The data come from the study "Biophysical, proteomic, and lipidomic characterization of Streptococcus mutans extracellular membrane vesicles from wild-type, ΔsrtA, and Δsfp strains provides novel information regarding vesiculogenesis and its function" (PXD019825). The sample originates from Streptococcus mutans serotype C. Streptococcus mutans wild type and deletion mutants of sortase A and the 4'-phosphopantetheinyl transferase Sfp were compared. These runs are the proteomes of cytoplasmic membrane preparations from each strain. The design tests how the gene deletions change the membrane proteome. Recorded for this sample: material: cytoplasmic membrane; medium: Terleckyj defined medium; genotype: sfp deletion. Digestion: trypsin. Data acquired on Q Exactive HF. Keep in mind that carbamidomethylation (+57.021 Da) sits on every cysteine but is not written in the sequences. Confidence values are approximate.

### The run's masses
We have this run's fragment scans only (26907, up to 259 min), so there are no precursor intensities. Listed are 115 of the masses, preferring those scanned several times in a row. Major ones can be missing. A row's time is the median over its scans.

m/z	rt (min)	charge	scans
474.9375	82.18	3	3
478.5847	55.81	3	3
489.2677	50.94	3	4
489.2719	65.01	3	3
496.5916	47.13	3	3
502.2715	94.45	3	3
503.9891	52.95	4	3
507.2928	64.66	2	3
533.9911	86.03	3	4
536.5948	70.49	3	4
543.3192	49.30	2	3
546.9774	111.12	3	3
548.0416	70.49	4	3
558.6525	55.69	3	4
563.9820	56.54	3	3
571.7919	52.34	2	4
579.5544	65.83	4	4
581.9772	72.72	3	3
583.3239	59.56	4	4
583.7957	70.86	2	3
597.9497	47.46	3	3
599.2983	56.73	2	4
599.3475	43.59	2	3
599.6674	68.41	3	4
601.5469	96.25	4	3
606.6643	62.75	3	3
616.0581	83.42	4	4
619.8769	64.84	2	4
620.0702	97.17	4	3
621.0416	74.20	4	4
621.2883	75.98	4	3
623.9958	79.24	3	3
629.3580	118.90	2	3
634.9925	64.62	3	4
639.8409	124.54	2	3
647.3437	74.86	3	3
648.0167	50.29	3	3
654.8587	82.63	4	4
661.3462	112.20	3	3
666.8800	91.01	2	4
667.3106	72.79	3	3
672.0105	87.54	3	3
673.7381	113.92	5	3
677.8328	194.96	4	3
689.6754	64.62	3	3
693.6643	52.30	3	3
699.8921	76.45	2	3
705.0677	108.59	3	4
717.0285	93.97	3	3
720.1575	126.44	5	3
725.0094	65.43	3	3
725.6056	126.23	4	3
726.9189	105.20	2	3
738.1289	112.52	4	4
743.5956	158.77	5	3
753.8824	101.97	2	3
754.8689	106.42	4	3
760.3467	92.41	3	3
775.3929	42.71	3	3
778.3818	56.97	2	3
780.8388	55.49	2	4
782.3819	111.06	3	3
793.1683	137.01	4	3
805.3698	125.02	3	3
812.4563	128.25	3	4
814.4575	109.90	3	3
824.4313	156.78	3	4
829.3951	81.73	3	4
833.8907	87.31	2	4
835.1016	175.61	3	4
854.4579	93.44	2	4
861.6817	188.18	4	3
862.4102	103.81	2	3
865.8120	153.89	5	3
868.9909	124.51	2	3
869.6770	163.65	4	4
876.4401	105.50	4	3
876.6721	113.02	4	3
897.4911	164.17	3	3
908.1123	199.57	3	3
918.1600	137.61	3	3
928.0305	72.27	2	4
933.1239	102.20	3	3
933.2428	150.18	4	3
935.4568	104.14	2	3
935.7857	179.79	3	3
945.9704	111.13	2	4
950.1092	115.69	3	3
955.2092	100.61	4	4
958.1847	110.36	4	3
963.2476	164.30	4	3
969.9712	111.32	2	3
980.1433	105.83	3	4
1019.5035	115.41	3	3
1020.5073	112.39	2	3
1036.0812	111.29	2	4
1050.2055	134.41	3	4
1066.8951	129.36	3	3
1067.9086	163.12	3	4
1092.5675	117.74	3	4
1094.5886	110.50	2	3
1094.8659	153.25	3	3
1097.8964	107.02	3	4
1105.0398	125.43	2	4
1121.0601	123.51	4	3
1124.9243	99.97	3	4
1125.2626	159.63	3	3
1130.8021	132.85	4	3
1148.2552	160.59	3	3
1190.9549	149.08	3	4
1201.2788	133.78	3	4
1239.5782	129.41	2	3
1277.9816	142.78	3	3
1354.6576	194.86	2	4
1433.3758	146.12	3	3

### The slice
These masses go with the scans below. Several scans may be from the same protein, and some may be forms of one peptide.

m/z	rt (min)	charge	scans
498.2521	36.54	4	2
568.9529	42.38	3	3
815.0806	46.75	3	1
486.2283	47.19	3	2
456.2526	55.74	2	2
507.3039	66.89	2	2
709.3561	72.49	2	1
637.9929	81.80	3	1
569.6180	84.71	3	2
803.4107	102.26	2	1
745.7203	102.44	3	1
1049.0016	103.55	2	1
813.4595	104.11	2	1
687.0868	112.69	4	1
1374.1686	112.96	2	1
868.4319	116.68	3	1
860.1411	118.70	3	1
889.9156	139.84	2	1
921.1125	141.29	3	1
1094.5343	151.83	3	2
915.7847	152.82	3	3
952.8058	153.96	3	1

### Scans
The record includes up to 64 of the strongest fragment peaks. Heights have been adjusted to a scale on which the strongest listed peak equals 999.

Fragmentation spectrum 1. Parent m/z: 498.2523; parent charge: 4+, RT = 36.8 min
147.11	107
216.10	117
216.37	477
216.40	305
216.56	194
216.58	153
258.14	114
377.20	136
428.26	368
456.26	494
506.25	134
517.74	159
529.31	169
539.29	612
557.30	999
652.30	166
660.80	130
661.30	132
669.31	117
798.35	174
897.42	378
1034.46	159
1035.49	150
Assignment: ERGITINTAHVEYETEK [almost certain]
From: Elongation factor Tu (tuf, P72483)
What each peak is: {"147.11": "y1", "377.20": "y3", "506.25": "y4", "669.31": "y5", "798.35": "y6", "897.42": "y7", "1034.46": "y8", "517.74": "y8 2+", "660.80": "y11 2+", "456.26": "b4", "557.30": "b5", "258.14": "y2-H2O", "539.29": "b5-H2O", "428.26": "a4", "529.31": "a5", "216.10": "NT internal"}

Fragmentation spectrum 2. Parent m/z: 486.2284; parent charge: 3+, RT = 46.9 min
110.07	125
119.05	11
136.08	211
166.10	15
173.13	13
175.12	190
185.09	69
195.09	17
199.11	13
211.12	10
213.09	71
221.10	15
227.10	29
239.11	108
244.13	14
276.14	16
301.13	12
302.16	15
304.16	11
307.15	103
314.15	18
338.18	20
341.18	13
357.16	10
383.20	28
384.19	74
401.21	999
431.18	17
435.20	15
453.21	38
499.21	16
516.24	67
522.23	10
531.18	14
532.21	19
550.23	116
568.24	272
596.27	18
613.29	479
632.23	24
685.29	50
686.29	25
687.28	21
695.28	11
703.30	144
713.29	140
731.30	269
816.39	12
Assignment: HTVDDYIPDPER [almost certain]
From: Elongation factor Tu (tuf, P72483)
What each peak is: {"175.12": "y1", "304.16": "y2", "401.21": "y3", "516.24": "y4", "613.29": "y5", "307.15": "y5 2+", "239.11": "b2", "338.18": "b3", "453.21": "b4", "568.24": "b5", "731.30": "b6", "383.20": "y3-H2O", "384.19": "y3-NH3", "499.21": "y4-NH3", "596.27": "y5-NH3", "221.10": "b2-H2O", "435.20": "b4-H2O", "550.23": "b5-H2O", "713.29": "b6-H2O", "211.12": "a2", "703.30": "a6", "185.09": "PD-CO internal", "199.11": "PE-CO internal", "213.09": "PD internal", "227.10": "PE internal", "431.18": "TVDD internal", "110.07": "imm. H", "136.08": "imm. Y"}

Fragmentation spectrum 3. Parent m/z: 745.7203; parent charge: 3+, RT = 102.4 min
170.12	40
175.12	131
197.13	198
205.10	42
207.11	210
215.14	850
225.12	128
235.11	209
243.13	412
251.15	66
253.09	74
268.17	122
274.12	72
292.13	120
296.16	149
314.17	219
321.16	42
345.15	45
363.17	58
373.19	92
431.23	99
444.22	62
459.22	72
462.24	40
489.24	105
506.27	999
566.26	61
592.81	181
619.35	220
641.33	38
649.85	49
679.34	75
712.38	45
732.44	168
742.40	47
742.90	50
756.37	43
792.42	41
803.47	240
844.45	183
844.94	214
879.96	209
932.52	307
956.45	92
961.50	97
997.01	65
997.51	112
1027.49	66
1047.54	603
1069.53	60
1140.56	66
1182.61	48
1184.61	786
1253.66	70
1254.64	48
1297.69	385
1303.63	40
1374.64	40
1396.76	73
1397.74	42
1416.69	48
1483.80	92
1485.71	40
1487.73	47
Assignment: ELAYAGFSVLHDEALIPAYR [almost certain]
From: Aspartokinase (akh, Q8DSM8)
What each peak is: {"175.12": "y1", "506.27": "y4", "619.35": "y5", "732.44": "y6", "803.47": "y7", "932.52": "y8", "1047.54": "y9", "1184.61": "y10", "592.81": "y10 2+", "1297.69": "y11", "1396.76": "y12", "1483.80": "y13", "742.40": "y13 2+", "844.45": "y15 2+", "879.96": "y16 2+", "961.50": "y17 2+", "641.33": "y17 3+", "997.01": "y18 2+", "243.13": "b2", "314.17": "b3", "1303.63": "b12", "321.16": "y2-NH3", "489.24": "y4-NH3", "225.12": "b2-H2O", "296.16": "b3-H2O", "459.22": "b4-H2O", "1485.71": "b14-H2O", "215.14": "a2", "205.10": "GF internal", "207.11": "AY-CO internal", "235.11": "AY internal", "251.15": "LH internal", "253.09": "HD internal", "292.13": "YAG internal", "363.17": "AYAG internal", "742.90": "y13 2+ iso1", "844.94": "y15 2+ iso1", "997.51": "y18 2+ iso1"}

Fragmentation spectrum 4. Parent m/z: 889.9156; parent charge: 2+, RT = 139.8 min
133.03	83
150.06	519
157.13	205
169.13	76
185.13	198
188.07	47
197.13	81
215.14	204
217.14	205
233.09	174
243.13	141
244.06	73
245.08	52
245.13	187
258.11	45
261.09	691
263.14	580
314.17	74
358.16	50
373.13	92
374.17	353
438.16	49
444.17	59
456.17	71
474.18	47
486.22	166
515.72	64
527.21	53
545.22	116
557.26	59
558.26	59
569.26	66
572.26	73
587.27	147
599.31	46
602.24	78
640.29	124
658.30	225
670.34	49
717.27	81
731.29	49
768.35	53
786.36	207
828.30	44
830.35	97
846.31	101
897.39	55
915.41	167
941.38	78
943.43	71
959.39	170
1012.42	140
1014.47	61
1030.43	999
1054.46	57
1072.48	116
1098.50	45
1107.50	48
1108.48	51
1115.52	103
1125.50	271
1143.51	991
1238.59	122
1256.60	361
Assignment: ALEGDTAQEDIIMELM [almost certain]
From: Elongation factor Tu (tuf, P72483)
What each peak is: {"150.06": "y1", "263.14": "y2", "185.13": "b2", "314.17": "b3", "486.22": "b5", "587.27": "b6", "658.30": "b7", "786.36": "b8", "915.41": "b9", "1030.43": "b10", "1143.51": "b11", "1256.60": "b12", "245.13": "y2-H2O", "374.17": "y3-H2O", "569.26": "b6-H2O", "640.29": "b7-H2O", "768.35": "b8-H2O", "897.39": "b9-H2O", "1012.42": "b10-H2O", "1125.50": "b11-H2O", "1238.59": "b12-H2O", "157.13": "a2", "1115.52": "a11", "215.14": "LE-CO internal", "233.09": "ME-CO internal", "243.13": "LE internal", "245.08": "ED internal", "258.11": "QE internal", "261.09": "ME internal", "358.16": "EDI internal", "373.13": "QED internal", "444.17": "AQED internal"}

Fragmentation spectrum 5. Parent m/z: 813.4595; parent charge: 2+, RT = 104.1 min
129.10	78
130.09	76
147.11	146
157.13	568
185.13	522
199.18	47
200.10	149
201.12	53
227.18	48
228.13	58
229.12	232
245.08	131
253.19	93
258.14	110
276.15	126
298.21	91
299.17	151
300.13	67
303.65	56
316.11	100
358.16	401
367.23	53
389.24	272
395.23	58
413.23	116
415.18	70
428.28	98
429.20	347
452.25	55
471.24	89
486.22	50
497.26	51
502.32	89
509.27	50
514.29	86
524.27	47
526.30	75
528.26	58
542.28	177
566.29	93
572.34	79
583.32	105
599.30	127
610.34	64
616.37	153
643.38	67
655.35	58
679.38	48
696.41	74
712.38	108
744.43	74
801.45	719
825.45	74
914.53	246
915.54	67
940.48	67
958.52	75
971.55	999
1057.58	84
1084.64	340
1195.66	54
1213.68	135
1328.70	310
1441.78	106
Assignment: AIIDELGLGQNILEK [almost certain]
From: Aspartokinase (akh, Q8DSM8)
What each peak is: {"147.11": "y1", "276.15": "y2", "389.24": "y3", "502.32": "y4", "616.37": "y5", "744.43": "y6", "801.45": "y7", "914.53": "y8", "971.55": "y9", "1084.64": "y10", "1213.68": "y11", "1328.70": "y12", "1441.78": "y13", "185.13": "b2", "298.21": "b3", "542.28": "b5", "712.38": "b7", "129.10": "y1-H2O", "130.09": "y1-NH3", "258.14": "y2-H2O", "1195.66": "y11-H2O", "395.23": "b4-H2O", "524.27": "b5-H2O", "157.13": "a2", "514.29": "a5", "199.18": "II-CO internal", "201.12": "ID-CO internal", "227.18": "II internal", "228.13": "NI internal", "229.12": "ID internal", "245.08": "DE internal", "300.13": "GQN internal", "358.16": "IDE internal", "415.18": "DELG internal", "471.24": "IIDE internal"}
Apparently also in the isolation window: AQVIGETDNLNQVVSDIAGSPAIK, 3+, precursor 813.76. Ions: b2 200.10, b3 299.17, y4 428.28, y6 572.34, y10 958.52, y11 1057.58

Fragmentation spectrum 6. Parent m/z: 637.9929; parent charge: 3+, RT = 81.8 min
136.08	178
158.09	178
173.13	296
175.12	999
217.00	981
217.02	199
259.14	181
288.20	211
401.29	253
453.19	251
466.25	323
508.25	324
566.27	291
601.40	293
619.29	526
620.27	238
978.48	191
Assignment: WEHIPTGIDDM[Oxidation]SIILR [highly likely]
From: Aspartokinase (akh, Q8DSM8)
What each peak is: {"175.12": "y1", "288.20": "y2", "401.29": "y3", "601.40": "y5", "453.19": "b3", "566.27": "b4", "158.09": "y1-NH3"}

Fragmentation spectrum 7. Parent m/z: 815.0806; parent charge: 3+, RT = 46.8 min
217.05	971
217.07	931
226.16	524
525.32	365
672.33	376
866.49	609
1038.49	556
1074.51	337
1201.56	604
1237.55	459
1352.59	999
Assignment: RLPSAVNQPKDYSSIDAAPEER [highly likely]
From: Elongation factor Tu (tuf, P72483)
What each peak is: {"672.33": "y6", "1074.51": "y10", "1237.55": "y11", "1352.59": "y12", "525.32": "b5", "866.49": "b8", "226.16": "PK internal"}

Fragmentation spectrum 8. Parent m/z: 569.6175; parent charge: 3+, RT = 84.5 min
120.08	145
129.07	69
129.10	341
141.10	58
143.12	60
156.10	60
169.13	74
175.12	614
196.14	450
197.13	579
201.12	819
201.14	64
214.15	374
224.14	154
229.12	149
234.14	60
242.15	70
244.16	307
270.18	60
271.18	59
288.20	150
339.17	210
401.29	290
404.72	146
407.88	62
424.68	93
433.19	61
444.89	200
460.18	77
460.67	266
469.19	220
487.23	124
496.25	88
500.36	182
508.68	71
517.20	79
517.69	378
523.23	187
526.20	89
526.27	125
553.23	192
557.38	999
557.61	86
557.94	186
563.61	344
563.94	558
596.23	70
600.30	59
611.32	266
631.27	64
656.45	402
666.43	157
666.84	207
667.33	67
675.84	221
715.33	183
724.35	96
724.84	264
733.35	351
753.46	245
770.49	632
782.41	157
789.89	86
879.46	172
Assignment: QLDEGIAGDNVGVLLR and a calcium ion in place of two protons (+37.947 Da), position not fixed by the fragments [highly likely]
From: Elongation factor Tu (tuf, P72483)
What each peak is: {"175.12": "y1", "288.20": "y2", "401.29": "y3", "500.36": "y4", "557.38": "y5", "656.45": "y6", "770.49": "y7", "611.32": "y12 2+", "675.84": "y13 2+", "733.35": "y14 2+", "789.89": "y15 2+", "242.15": "b2", "271.18": "y2-NH3", "753.46": "y7-NH3", "666.84": "y13-H2O 2+", "667.33": "y13-NH3 2+", "724.35": "y14-H2O 2+", "724.84": "y14-NH3 2+", "224.14": "b2-H2O", "339.17": "b3-H2O", "469.19": "b4-NH3", "214.15": "a2", "563.61": "p-H2O 3+", "563.94": "p-NH3 3+", "129.07": "AG internal", "201.12": "LD-CO internal", "229.12": "LD internal", "270.18": "GVL internal"}

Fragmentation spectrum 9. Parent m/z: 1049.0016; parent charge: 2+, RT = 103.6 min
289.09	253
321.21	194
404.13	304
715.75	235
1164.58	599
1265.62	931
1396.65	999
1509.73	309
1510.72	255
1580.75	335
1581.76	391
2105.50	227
Assignment: CGADIALMTGSGPTVFALCR [highly likely]
From: Putative 4-diphosphocytidyl-2-C-methyl-D-erythritol kinase (IGS65_008665, A0AAX1K2H1)
What each peak is: {"1164.58": "y11", "1265.62": "y12", "1396.65": "y13", "1509.73": "y14", "1580.75": "y15", "289.09": "b3", "404.13": "b4", "1581.76": "y15 iso1"}

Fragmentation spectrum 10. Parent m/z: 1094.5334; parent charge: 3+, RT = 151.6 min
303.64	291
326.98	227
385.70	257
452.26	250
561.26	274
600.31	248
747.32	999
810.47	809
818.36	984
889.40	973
Assignment: AIVDLANLPIEDNDFLYDTFLAAGEDNNAK [about even]
From: Aspartokinase (akh, Q8DSM8), if the peptide is right
What each peak is: {"561.26": "y5", "747.32": "y7", "818.36": "y8", "889.40": "y9", "810.47": "b8"}

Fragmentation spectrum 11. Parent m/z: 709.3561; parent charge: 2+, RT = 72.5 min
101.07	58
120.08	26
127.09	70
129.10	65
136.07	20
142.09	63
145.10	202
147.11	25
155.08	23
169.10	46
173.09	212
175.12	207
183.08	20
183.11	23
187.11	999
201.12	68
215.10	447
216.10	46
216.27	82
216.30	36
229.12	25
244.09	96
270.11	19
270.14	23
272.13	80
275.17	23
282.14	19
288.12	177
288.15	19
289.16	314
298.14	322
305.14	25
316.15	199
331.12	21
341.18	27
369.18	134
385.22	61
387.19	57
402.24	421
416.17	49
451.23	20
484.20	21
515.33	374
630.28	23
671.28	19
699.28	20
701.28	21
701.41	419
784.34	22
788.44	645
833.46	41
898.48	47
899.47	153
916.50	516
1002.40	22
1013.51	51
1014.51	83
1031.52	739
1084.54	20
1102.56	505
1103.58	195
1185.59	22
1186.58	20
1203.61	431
Assignment: DVTADQSWIINR [almost certain]
From: Aspartokinase (akh, Q8DSM8)
What each peak is: {"175.12": "y1", "289.16": "y2", "402.24": "y3", "515.33": "y4", "701.41": "y5", "788.44": "y6", "916.50": "y7", "1031.52": "y8", "1102.56": "y9", "1203.61": "y10", "215.10": "b2", "316.15": "b3", "272.13": "y2-NH3", "385.22": "y3-NH3", "899.47": "y7-NH3", "1013.51": "y8-H2O", "1084.54": "y9-H2O", "1185.59": "y10-H2O", "1186.58": "y10-NH3", "298.14": "b3-H2O", "369.18": "b4-H2O", "484.20": "b5-H2O", "187.11": "a2", "288.15": "a3", "145.10": "TA-CO internal", "155.08": "TA-H2O internal", "173.09": "TA internal", "183.11": "VT-H2O internal", "201.12": "VT internal", "216.10": "QS internal", "244.09": "DQ internal", "270.11": "TAD-H2O internal", "288.12": "TAD internal", "331.12": "DQS internal", "416.17": "TADQ internal", "101.07": "imm. Q"}

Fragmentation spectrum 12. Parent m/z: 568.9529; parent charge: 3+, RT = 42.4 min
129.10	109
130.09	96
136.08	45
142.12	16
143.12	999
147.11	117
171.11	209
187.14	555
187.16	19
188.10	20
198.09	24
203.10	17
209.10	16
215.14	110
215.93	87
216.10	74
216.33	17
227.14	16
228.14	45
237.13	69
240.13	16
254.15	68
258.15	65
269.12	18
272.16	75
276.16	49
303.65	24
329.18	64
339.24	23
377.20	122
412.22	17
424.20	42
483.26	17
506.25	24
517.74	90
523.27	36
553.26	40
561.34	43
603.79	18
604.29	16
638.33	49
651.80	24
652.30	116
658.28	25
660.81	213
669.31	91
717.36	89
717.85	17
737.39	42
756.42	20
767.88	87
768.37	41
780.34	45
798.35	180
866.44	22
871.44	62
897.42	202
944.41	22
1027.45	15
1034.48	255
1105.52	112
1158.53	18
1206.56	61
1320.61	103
Against scan 1, this peptide measures about 285.14 Da lighter. Recurring here: scan 1's y3, y4, y5, y6, y7, y8, y8 2+ and y11 2+. Moved by the same mass: scan 1's b4 to 171.11 (b2 here), b5 to 272.16 (b3 here).
Assignment: GITINTAHVEYETEK [almost certain]
From: Elongation factor Tu (tuf, P72483)
What each peak is: {"147.11": "y1", "276.16": "y2", "377.20": "y3", "506.25": "y4", "669.31": "y5", "798.35": "y6", "897.42": "y7", "1034.48": "y8", "517.74": "y8 2+", "1105.52": "y9", "553.26": "y9 2+", "1206.56": "y10", "603.79": "y10 2+", "1320.61": "y11", "660.81": "y11 2+", "717.36": "y12 2+", "767.88": "y13 2+", "171.11": "b2", "272.16": "b3", "129.10": "y1-H2O", "130.09": "y1-NH3", "258.15": "y2-H2O", "780.34": "y6-H2O", "651.80": "y11-H2O 2+", "652.30": "y11-NH3 2+", "254.15": "b3-H2O", "143.12": "a2", "187.14": "IT-CO internal", "188.10": "NT-CO internal", "198.09": "NT-H2O internal", "209.10": "AH internal", "215.14": "IT internal", "216.10": "NT internal", "228.14": "IN internal", "329.18": "TIN internal", "424.20": "NTAH internal", "136.08": "imm. Y"}

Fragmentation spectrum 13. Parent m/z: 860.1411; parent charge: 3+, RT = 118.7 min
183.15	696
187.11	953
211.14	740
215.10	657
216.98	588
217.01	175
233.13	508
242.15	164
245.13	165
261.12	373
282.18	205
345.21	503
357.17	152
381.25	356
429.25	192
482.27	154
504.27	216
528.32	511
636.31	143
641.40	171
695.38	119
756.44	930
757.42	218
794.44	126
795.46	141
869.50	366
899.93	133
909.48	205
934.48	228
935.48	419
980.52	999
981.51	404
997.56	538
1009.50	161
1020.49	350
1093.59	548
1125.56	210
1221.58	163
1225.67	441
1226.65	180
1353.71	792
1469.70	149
Assignment: FPIAVIDIQIDPYLADVNVHPTK [highly likely]
From: DNA mismatch repair protein MutL (mutL, A0AAX1K1X2)
What each peak is: {"345.21": "y3", "482.27": "y4", "695.38": "y6", "794.44": "y7", "909.48": "y8", "980.52": "y9", "1093.59": "y10", "1353.71": "y12", "245.13": "b2", "429.25": "b4", "528.32": "b5", "641.40": "b6", "756.44": "b7", "869.50": "b8", "997.56": "b9", "1225.67": "b11", "233.13": "y4-NH3 2+", "183.15": "PI-CO internal", "187.11": "DV-CO internal", "211.14": "PI internal", "215.10": "DV internal", "242.15": "IQ internal", "261.12": "PY internal", "282.18": "PIA internal", "357.17": "DIQ internal", "381.25": "PIAV internal"}

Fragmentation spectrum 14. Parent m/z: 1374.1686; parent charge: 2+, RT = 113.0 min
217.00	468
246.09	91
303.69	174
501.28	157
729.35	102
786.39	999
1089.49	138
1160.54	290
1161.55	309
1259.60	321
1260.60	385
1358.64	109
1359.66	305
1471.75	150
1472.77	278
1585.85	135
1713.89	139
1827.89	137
Assignment: NMITGAAQMDGAILVVASTDGPMPQTR with an M+2 precursor [more likely than not]; else NMITGAAQ[Deamidated]MDGAILVVASTDGPMPQTR with an M+1 precursor [less likely]
From: Elongation factor Tu (tuf, P72483)
What each peak is for the leading candidate: {"501.28": "y4", "786.39": "y7", "1089.49": "y10", "1160.54": "y11", "1259.60": "y12", "1471.75": "y14", "246.09": "b2", "1827.89": "b19-NH3", "1161.55": "y11 iso1", "1260.60": "y12 iso1"}

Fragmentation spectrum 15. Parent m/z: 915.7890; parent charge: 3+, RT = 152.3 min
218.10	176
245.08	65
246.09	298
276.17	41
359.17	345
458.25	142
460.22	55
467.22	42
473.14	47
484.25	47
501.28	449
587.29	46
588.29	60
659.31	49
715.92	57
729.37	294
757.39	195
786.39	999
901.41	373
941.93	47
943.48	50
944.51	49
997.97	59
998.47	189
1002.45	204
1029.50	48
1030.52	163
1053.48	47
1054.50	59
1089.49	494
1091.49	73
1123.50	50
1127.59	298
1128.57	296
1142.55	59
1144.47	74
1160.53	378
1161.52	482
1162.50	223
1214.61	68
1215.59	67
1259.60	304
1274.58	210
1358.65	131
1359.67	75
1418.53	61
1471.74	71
Assignment: NMITGAAQMDGAILVVASTDGPMPQTR [highly likely]
From: Elongation factor Tu (tuf, P72483)
What each peak is: {"276.17": "y2", "501.28": "y4", "729.37": "y6", "786.39": "y7", "901.41": "y8", "1002.45": "y9", "1089.49": "y10", "1160.53": "y11", "1259.60": "y12", "1358.65": "y13", "1471.74": "y14", "246.09": "b2", "359.17": "b3", "460.22": "b4", "588.29": "b6", "659.31": "b7", "1274.58": "b13", "484.25": "y4-NH3", "1144.47": "b12-NH3", "218.10": "a2"}

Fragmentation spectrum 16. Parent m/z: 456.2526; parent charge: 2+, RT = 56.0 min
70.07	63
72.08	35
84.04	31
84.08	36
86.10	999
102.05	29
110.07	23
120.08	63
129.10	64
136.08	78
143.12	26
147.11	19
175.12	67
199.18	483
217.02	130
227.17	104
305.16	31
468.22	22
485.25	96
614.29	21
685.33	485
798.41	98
Assignment: LIAEYFR [almost certain]
From: Aspartokinase (akh, Q8DSM8)
What each peak is: {"175.12": "y1", "485.25": "y3", "614.29": "y4", "685.33": "y5", "798.41": "y6", "227.17": "b2", "305.16": "y2-NH3", "468.22": "y3-NH3", "199.18": "a2", "84.04": "imm. E-H2O", "86.10": "imm. L/I", "102.05": "imm. E", "120.08": "imm. F", "136.08": "imm. Y"}

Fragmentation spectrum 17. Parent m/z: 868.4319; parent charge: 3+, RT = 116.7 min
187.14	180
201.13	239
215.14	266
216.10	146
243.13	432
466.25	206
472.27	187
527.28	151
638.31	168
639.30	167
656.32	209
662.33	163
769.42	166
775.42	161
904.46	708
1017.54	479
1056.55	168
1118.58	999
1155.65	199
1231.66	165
Assignment: ELVENAIDADSSQITIEIEESGLK [highly likely]
From: DNA mismatch repair protein MutL (mutL, A0AAX1K1X2)
What each peak is: {"662.33": "y6", "775.42": "y7", "904.46": "y8", "1017.54": "y9", "1118.58": "y10", "1231.66": "y11", "243.13": "b2", "656.32": "b6", "769.42": "b7", "638.31": "b6-H2O", "639.30": "b6-NH3", "215.14": "a2", "216.10": "SQ internal"}

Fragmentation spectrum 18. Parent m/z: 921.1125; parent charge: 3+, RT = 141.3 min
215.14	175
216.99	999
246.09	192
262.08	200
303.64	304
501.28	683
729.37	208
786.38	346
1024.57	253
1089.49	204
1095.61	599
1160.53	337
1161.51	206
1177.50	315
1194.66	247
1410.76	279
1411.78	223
Relative to scan 15, this peptide measures about 15.97 Da heavier. Shared peaks include that scan's y4, y6, y7, y10 and y11.
Assignment: NM[Oxidation]ITGAAQMDGAILVVASTDGPMPQTR [about even]; else NMITGAAQM[Oxidation]DGAILVVASTDGPMPQTR [about even]
From: Elongation factor Tu (tuf, P72483)
What each peak is for the leading candidate: {"501.28": "y4", "729.37": "y6", "786.38": "y7", "1089.49": "y10", "1160.53": "y11", "262.08": "b2", "1177.50": "b12"}

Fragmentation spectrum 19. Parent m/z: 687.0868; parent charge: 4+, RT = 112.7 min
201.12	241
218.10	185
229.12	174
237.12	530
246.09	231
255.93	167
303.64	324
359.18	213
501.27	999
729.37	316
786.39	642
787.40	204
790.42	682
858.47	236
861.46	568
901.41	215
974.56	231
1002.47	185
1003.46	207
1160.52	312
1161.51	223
Same neutral mass as scan 15, at another charge, but 40 min earlier. Recurring here: scan 15's b2, b3, y4, y6, y7, y8, y9 and y11.
Assignment: NMITGAAQMDGAILVVASTDGPMPQTR [highly likely]
From: Elongation factor Tu (tuf, P72483)
What each peak is: {"501.27": "y4", "729.37": "y6", "786.39": "y7", "901.41": "y8", "1002.47": "y9", "1160.52": "y11", "246.09": "b2", "359.18": "b3", "1161.51": "b12", "218.10": "a2"}

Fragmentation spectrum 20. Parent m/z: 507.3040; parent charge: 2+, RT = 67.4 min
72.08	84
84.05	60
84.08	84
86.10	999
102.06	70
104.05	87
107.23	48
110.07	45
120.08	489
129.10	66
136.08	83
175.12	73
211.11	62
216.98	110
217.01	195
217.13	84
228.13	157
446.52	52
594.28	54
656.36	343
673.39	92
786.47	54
Assignment: INLGLDIAGK [about even]
From: Putative 4-diphosphocytidyl-2-C-methyl-D-erythritol kinase (IGS65_008665, A0AAX1K2H1), if the peptide is right
What each peak is: {"673.39": "y7", "786.47": "y8", "228.13": "b2", "129.10": "y1-H2O", "656.36": "y7-NH3", "211.11": "b2-NH3", "84.08": "imm. K-NH3", "86.10": "imm. L/I"}

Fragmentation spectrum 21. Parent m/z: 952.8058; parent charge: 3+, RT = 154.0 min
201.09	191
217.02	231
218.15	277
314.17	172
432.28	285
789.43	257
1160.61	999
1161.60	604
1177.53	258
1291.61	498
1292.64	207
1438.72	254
Assignment: EALLANSYEDALQFMGNSLEDITIAK [highly likely]
From: Putative 4-diphosphocytidyl-2-C-methyl-D-erythritol kinase (IGS65_008665, A0AAX1K2H1)
What each peak is: {"218.15": "y2", "432.28": "y4", "789.43": "y7", "1160.61": "y11", "1438.72": "y13", "201.09": "b2", "314.17": "b3", "1177.53": "b11"}

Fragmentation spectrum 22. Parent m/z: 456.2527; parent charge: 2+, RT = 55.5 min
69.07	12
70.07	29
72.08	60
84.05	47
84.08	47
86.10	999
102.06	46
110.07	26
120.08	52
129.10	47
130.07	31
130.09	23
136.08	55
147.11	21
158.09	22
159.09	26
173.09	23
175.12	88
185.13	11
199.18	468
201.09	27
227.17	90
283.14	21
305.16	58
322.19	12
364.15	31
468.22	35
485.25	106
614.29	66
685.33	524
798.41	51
Same precursor as scan 16. Shared peaks include scan 16's b2, y1, y3, y4, y5 and y6.
Assignment: LIAEYFR [almost certain]
From: Aspartokinase (akh, Q8DSM8)
What each peak is: {"175.12": "y1", "322.19": "y2", "485.25": "y3", "614.29": "y4", "685.33": "y5", "798.41": "y6", "227.17": "b2", "158.09": "y1-NH3", "305.16": "y2-NH3", "468.22": "y3-NH3", "199.18": "a2", "173.09": "AE-CO internal", "185.13": "IA internal", "201.09": "AE internal", "364.15": "AEY internal", "84.05": "imm. E-H2O", "86.10": "imm. L/I", "102.06": "imm. E", "120.08": "imm. F", "136.08": "imm. Y"}

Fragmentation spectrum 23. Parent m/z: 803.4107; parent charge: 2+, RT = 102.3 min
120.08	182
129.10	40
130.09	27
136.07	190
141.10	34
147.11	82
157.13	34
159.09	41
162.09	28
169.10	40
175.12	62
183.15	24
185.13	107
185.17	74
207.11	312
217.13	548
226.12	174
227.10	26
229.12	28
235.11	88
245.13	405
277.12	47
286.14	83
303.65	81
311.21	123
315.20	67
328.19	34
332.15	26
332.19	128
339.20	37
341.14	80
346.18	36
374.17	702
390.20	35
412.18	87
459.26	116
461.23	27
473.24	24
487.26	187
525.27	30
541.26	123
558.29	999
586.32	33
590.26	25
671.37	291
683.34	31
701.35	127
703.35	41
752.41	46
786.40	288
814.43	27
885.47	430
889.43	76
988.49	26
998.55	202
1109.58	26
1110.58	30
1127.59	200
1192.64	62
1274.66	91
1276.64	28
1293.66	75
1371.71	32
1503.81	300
Assignment: SFPFEIVDIPENAK [almost certain]
From: YbhB/YbcL family Raf kinase inhibitor-like protein (IGS65_002220, A0AAX1K4E0)
What each peak is: {"147.11": "y1", "332.19": "y3", "461.23": "y4", "558.29": "y5", "671.37": "y6", "786.40": "y7", "885.47": "y8", "998.55": "y9", "1127.59": "y10", "1274.66": "y11", "1371.71": "y12", "235.11": "b2", "332.15": "b3", "129.10": "y1-H2O", "130.09": "y1-NH3", "541.26": "y5-NH3", "1109.58": "y10-H2O", "1110.58": "y10-NH3", "590.26": "b5-H2O", "703.35": "b6-H2O", "207.11": "a2", "217.13": "FP-CO internal", "227.10": "PE internal", "229.12": "DI internal", "245.13": "FP internal", "277.12": "FE internal", "328.19": "IVD internal", "341.14": "PEN internal", "374.17": "PFE internal", "390.20": "FEI internal", "412.18": "PENA internal", "487.26": "PFEI internal", "586.32": "PFEIV internal", "701.35": "PFEIVD internal", "120.08": "imm. F"}

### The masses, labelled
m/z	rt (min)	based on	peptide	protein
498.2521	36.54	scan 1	ERGITINTAHVEYETEK	tuf
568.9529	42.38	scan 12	GITINTAHVEYETEK	tuf
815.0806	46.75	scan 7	RLPSAVNQPKDYSSIDAAPEER	tuf
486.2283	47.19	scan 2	HTVDDYIPDPER	tuf
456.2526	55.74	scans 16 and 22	LIAEYFR	akh
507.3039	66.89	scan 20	INLGLDIAGK (uncertain)	Putative 4-diphosphocytidyl-2-C-methyl-D-erythritol kinase (A0AAX1K2H1), if the peptide is right
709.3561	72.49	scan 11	DVTADQSWIINR	akh
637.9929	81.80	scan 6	WEHIPTGIDDM[Oxidation]SIILR	akh
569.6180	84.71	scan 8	QLDEGIAGDNVGVLLR plus a calcium ion in place of two protons (+37.947 Da), site not determined	tuf
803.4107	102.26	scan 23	SFPFEIVDIPENAK	YbhB/YbcL family Raf kinase inhibitor-like protein (A0AAX1K4E0)
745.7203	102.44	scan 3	ELAYAGFSVLHDEALIPAYR	akh
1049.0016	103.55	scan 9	CGADIALMTGSGPTVFALCR	Putative 4-diphosphocytidyl-2-C-methyl-D-erythritol kinase (A0AAX1K2H1)
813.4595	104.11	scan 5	AIIDELGLGQNILEK	akh
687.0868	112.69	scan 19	NMITGAAQMDGAILVVASTDGPMPQTR	tuf
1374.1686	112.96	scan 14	NMITGAAQMDGAILVVASTDGPMPQTR with an M+2 precursor (uncertain)	tuf
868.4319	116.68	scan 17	ELVENAIDADSSQITIEIEESGLK	mutL
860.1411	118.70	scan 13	FPIAVIDIQIDPYLADVNVHPTK	mutL
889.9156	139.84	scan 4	ALEGDTAQEDIIMELM	tuf
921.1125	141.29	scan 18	NM[Oxidation]ITGAAQMDGAILVVASTDGPMPQTR (site uncertain)	tuf
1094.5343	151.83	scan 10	AIVDLANLPIEDNDFLYDTFLAAGEDNNAK (uncertain)	akh, if the peptide is right
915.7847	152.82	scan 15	NMITGAAQMDGAILVVASTDGPMPQTR	tuf
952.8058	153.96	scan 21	EALLANSYEDALQFMGNSLEDITIAK	Putative 4-diphosphocytidyl-2-C-methyl-D-erythritol kinase (A0AAX1K2H1)

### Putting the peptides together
- Scans 1, 2, 4, 7, 8, 12, 14, 15, 18 and 19: 7 peptides of Elongation factor Tu (tuf, P72483). These scans cover residues 39-77, 94-120, 181-208 and 269-284 of its 398 residues.
- Scans 3, 5, 6, 11, 16 and 22: 5 peptides of Aspartokinase (akh, Q8DSM8). These scans cover residues 64-75, 78-92, 126-132, 248-267 and 338-353 of its 452 residues. Scan 10 may belong here too.
- Scans 9 and 21: 2 peptides of Putative 4-diphosphocytidyl-2-C-methyl-D-erythritol kinase (IGS65_008665, A0AAX1K2H1). These scans cover residues 199-224 and 238-257 of its 282 residues. Scan 20 may belong here too.
- Scans 13 and 17: 2 peptides of DNA mismatch repair protein MutL (mutL, A0AAX1K1X2). These scans cover residues 30-53 and 281-303 of its 651 residues.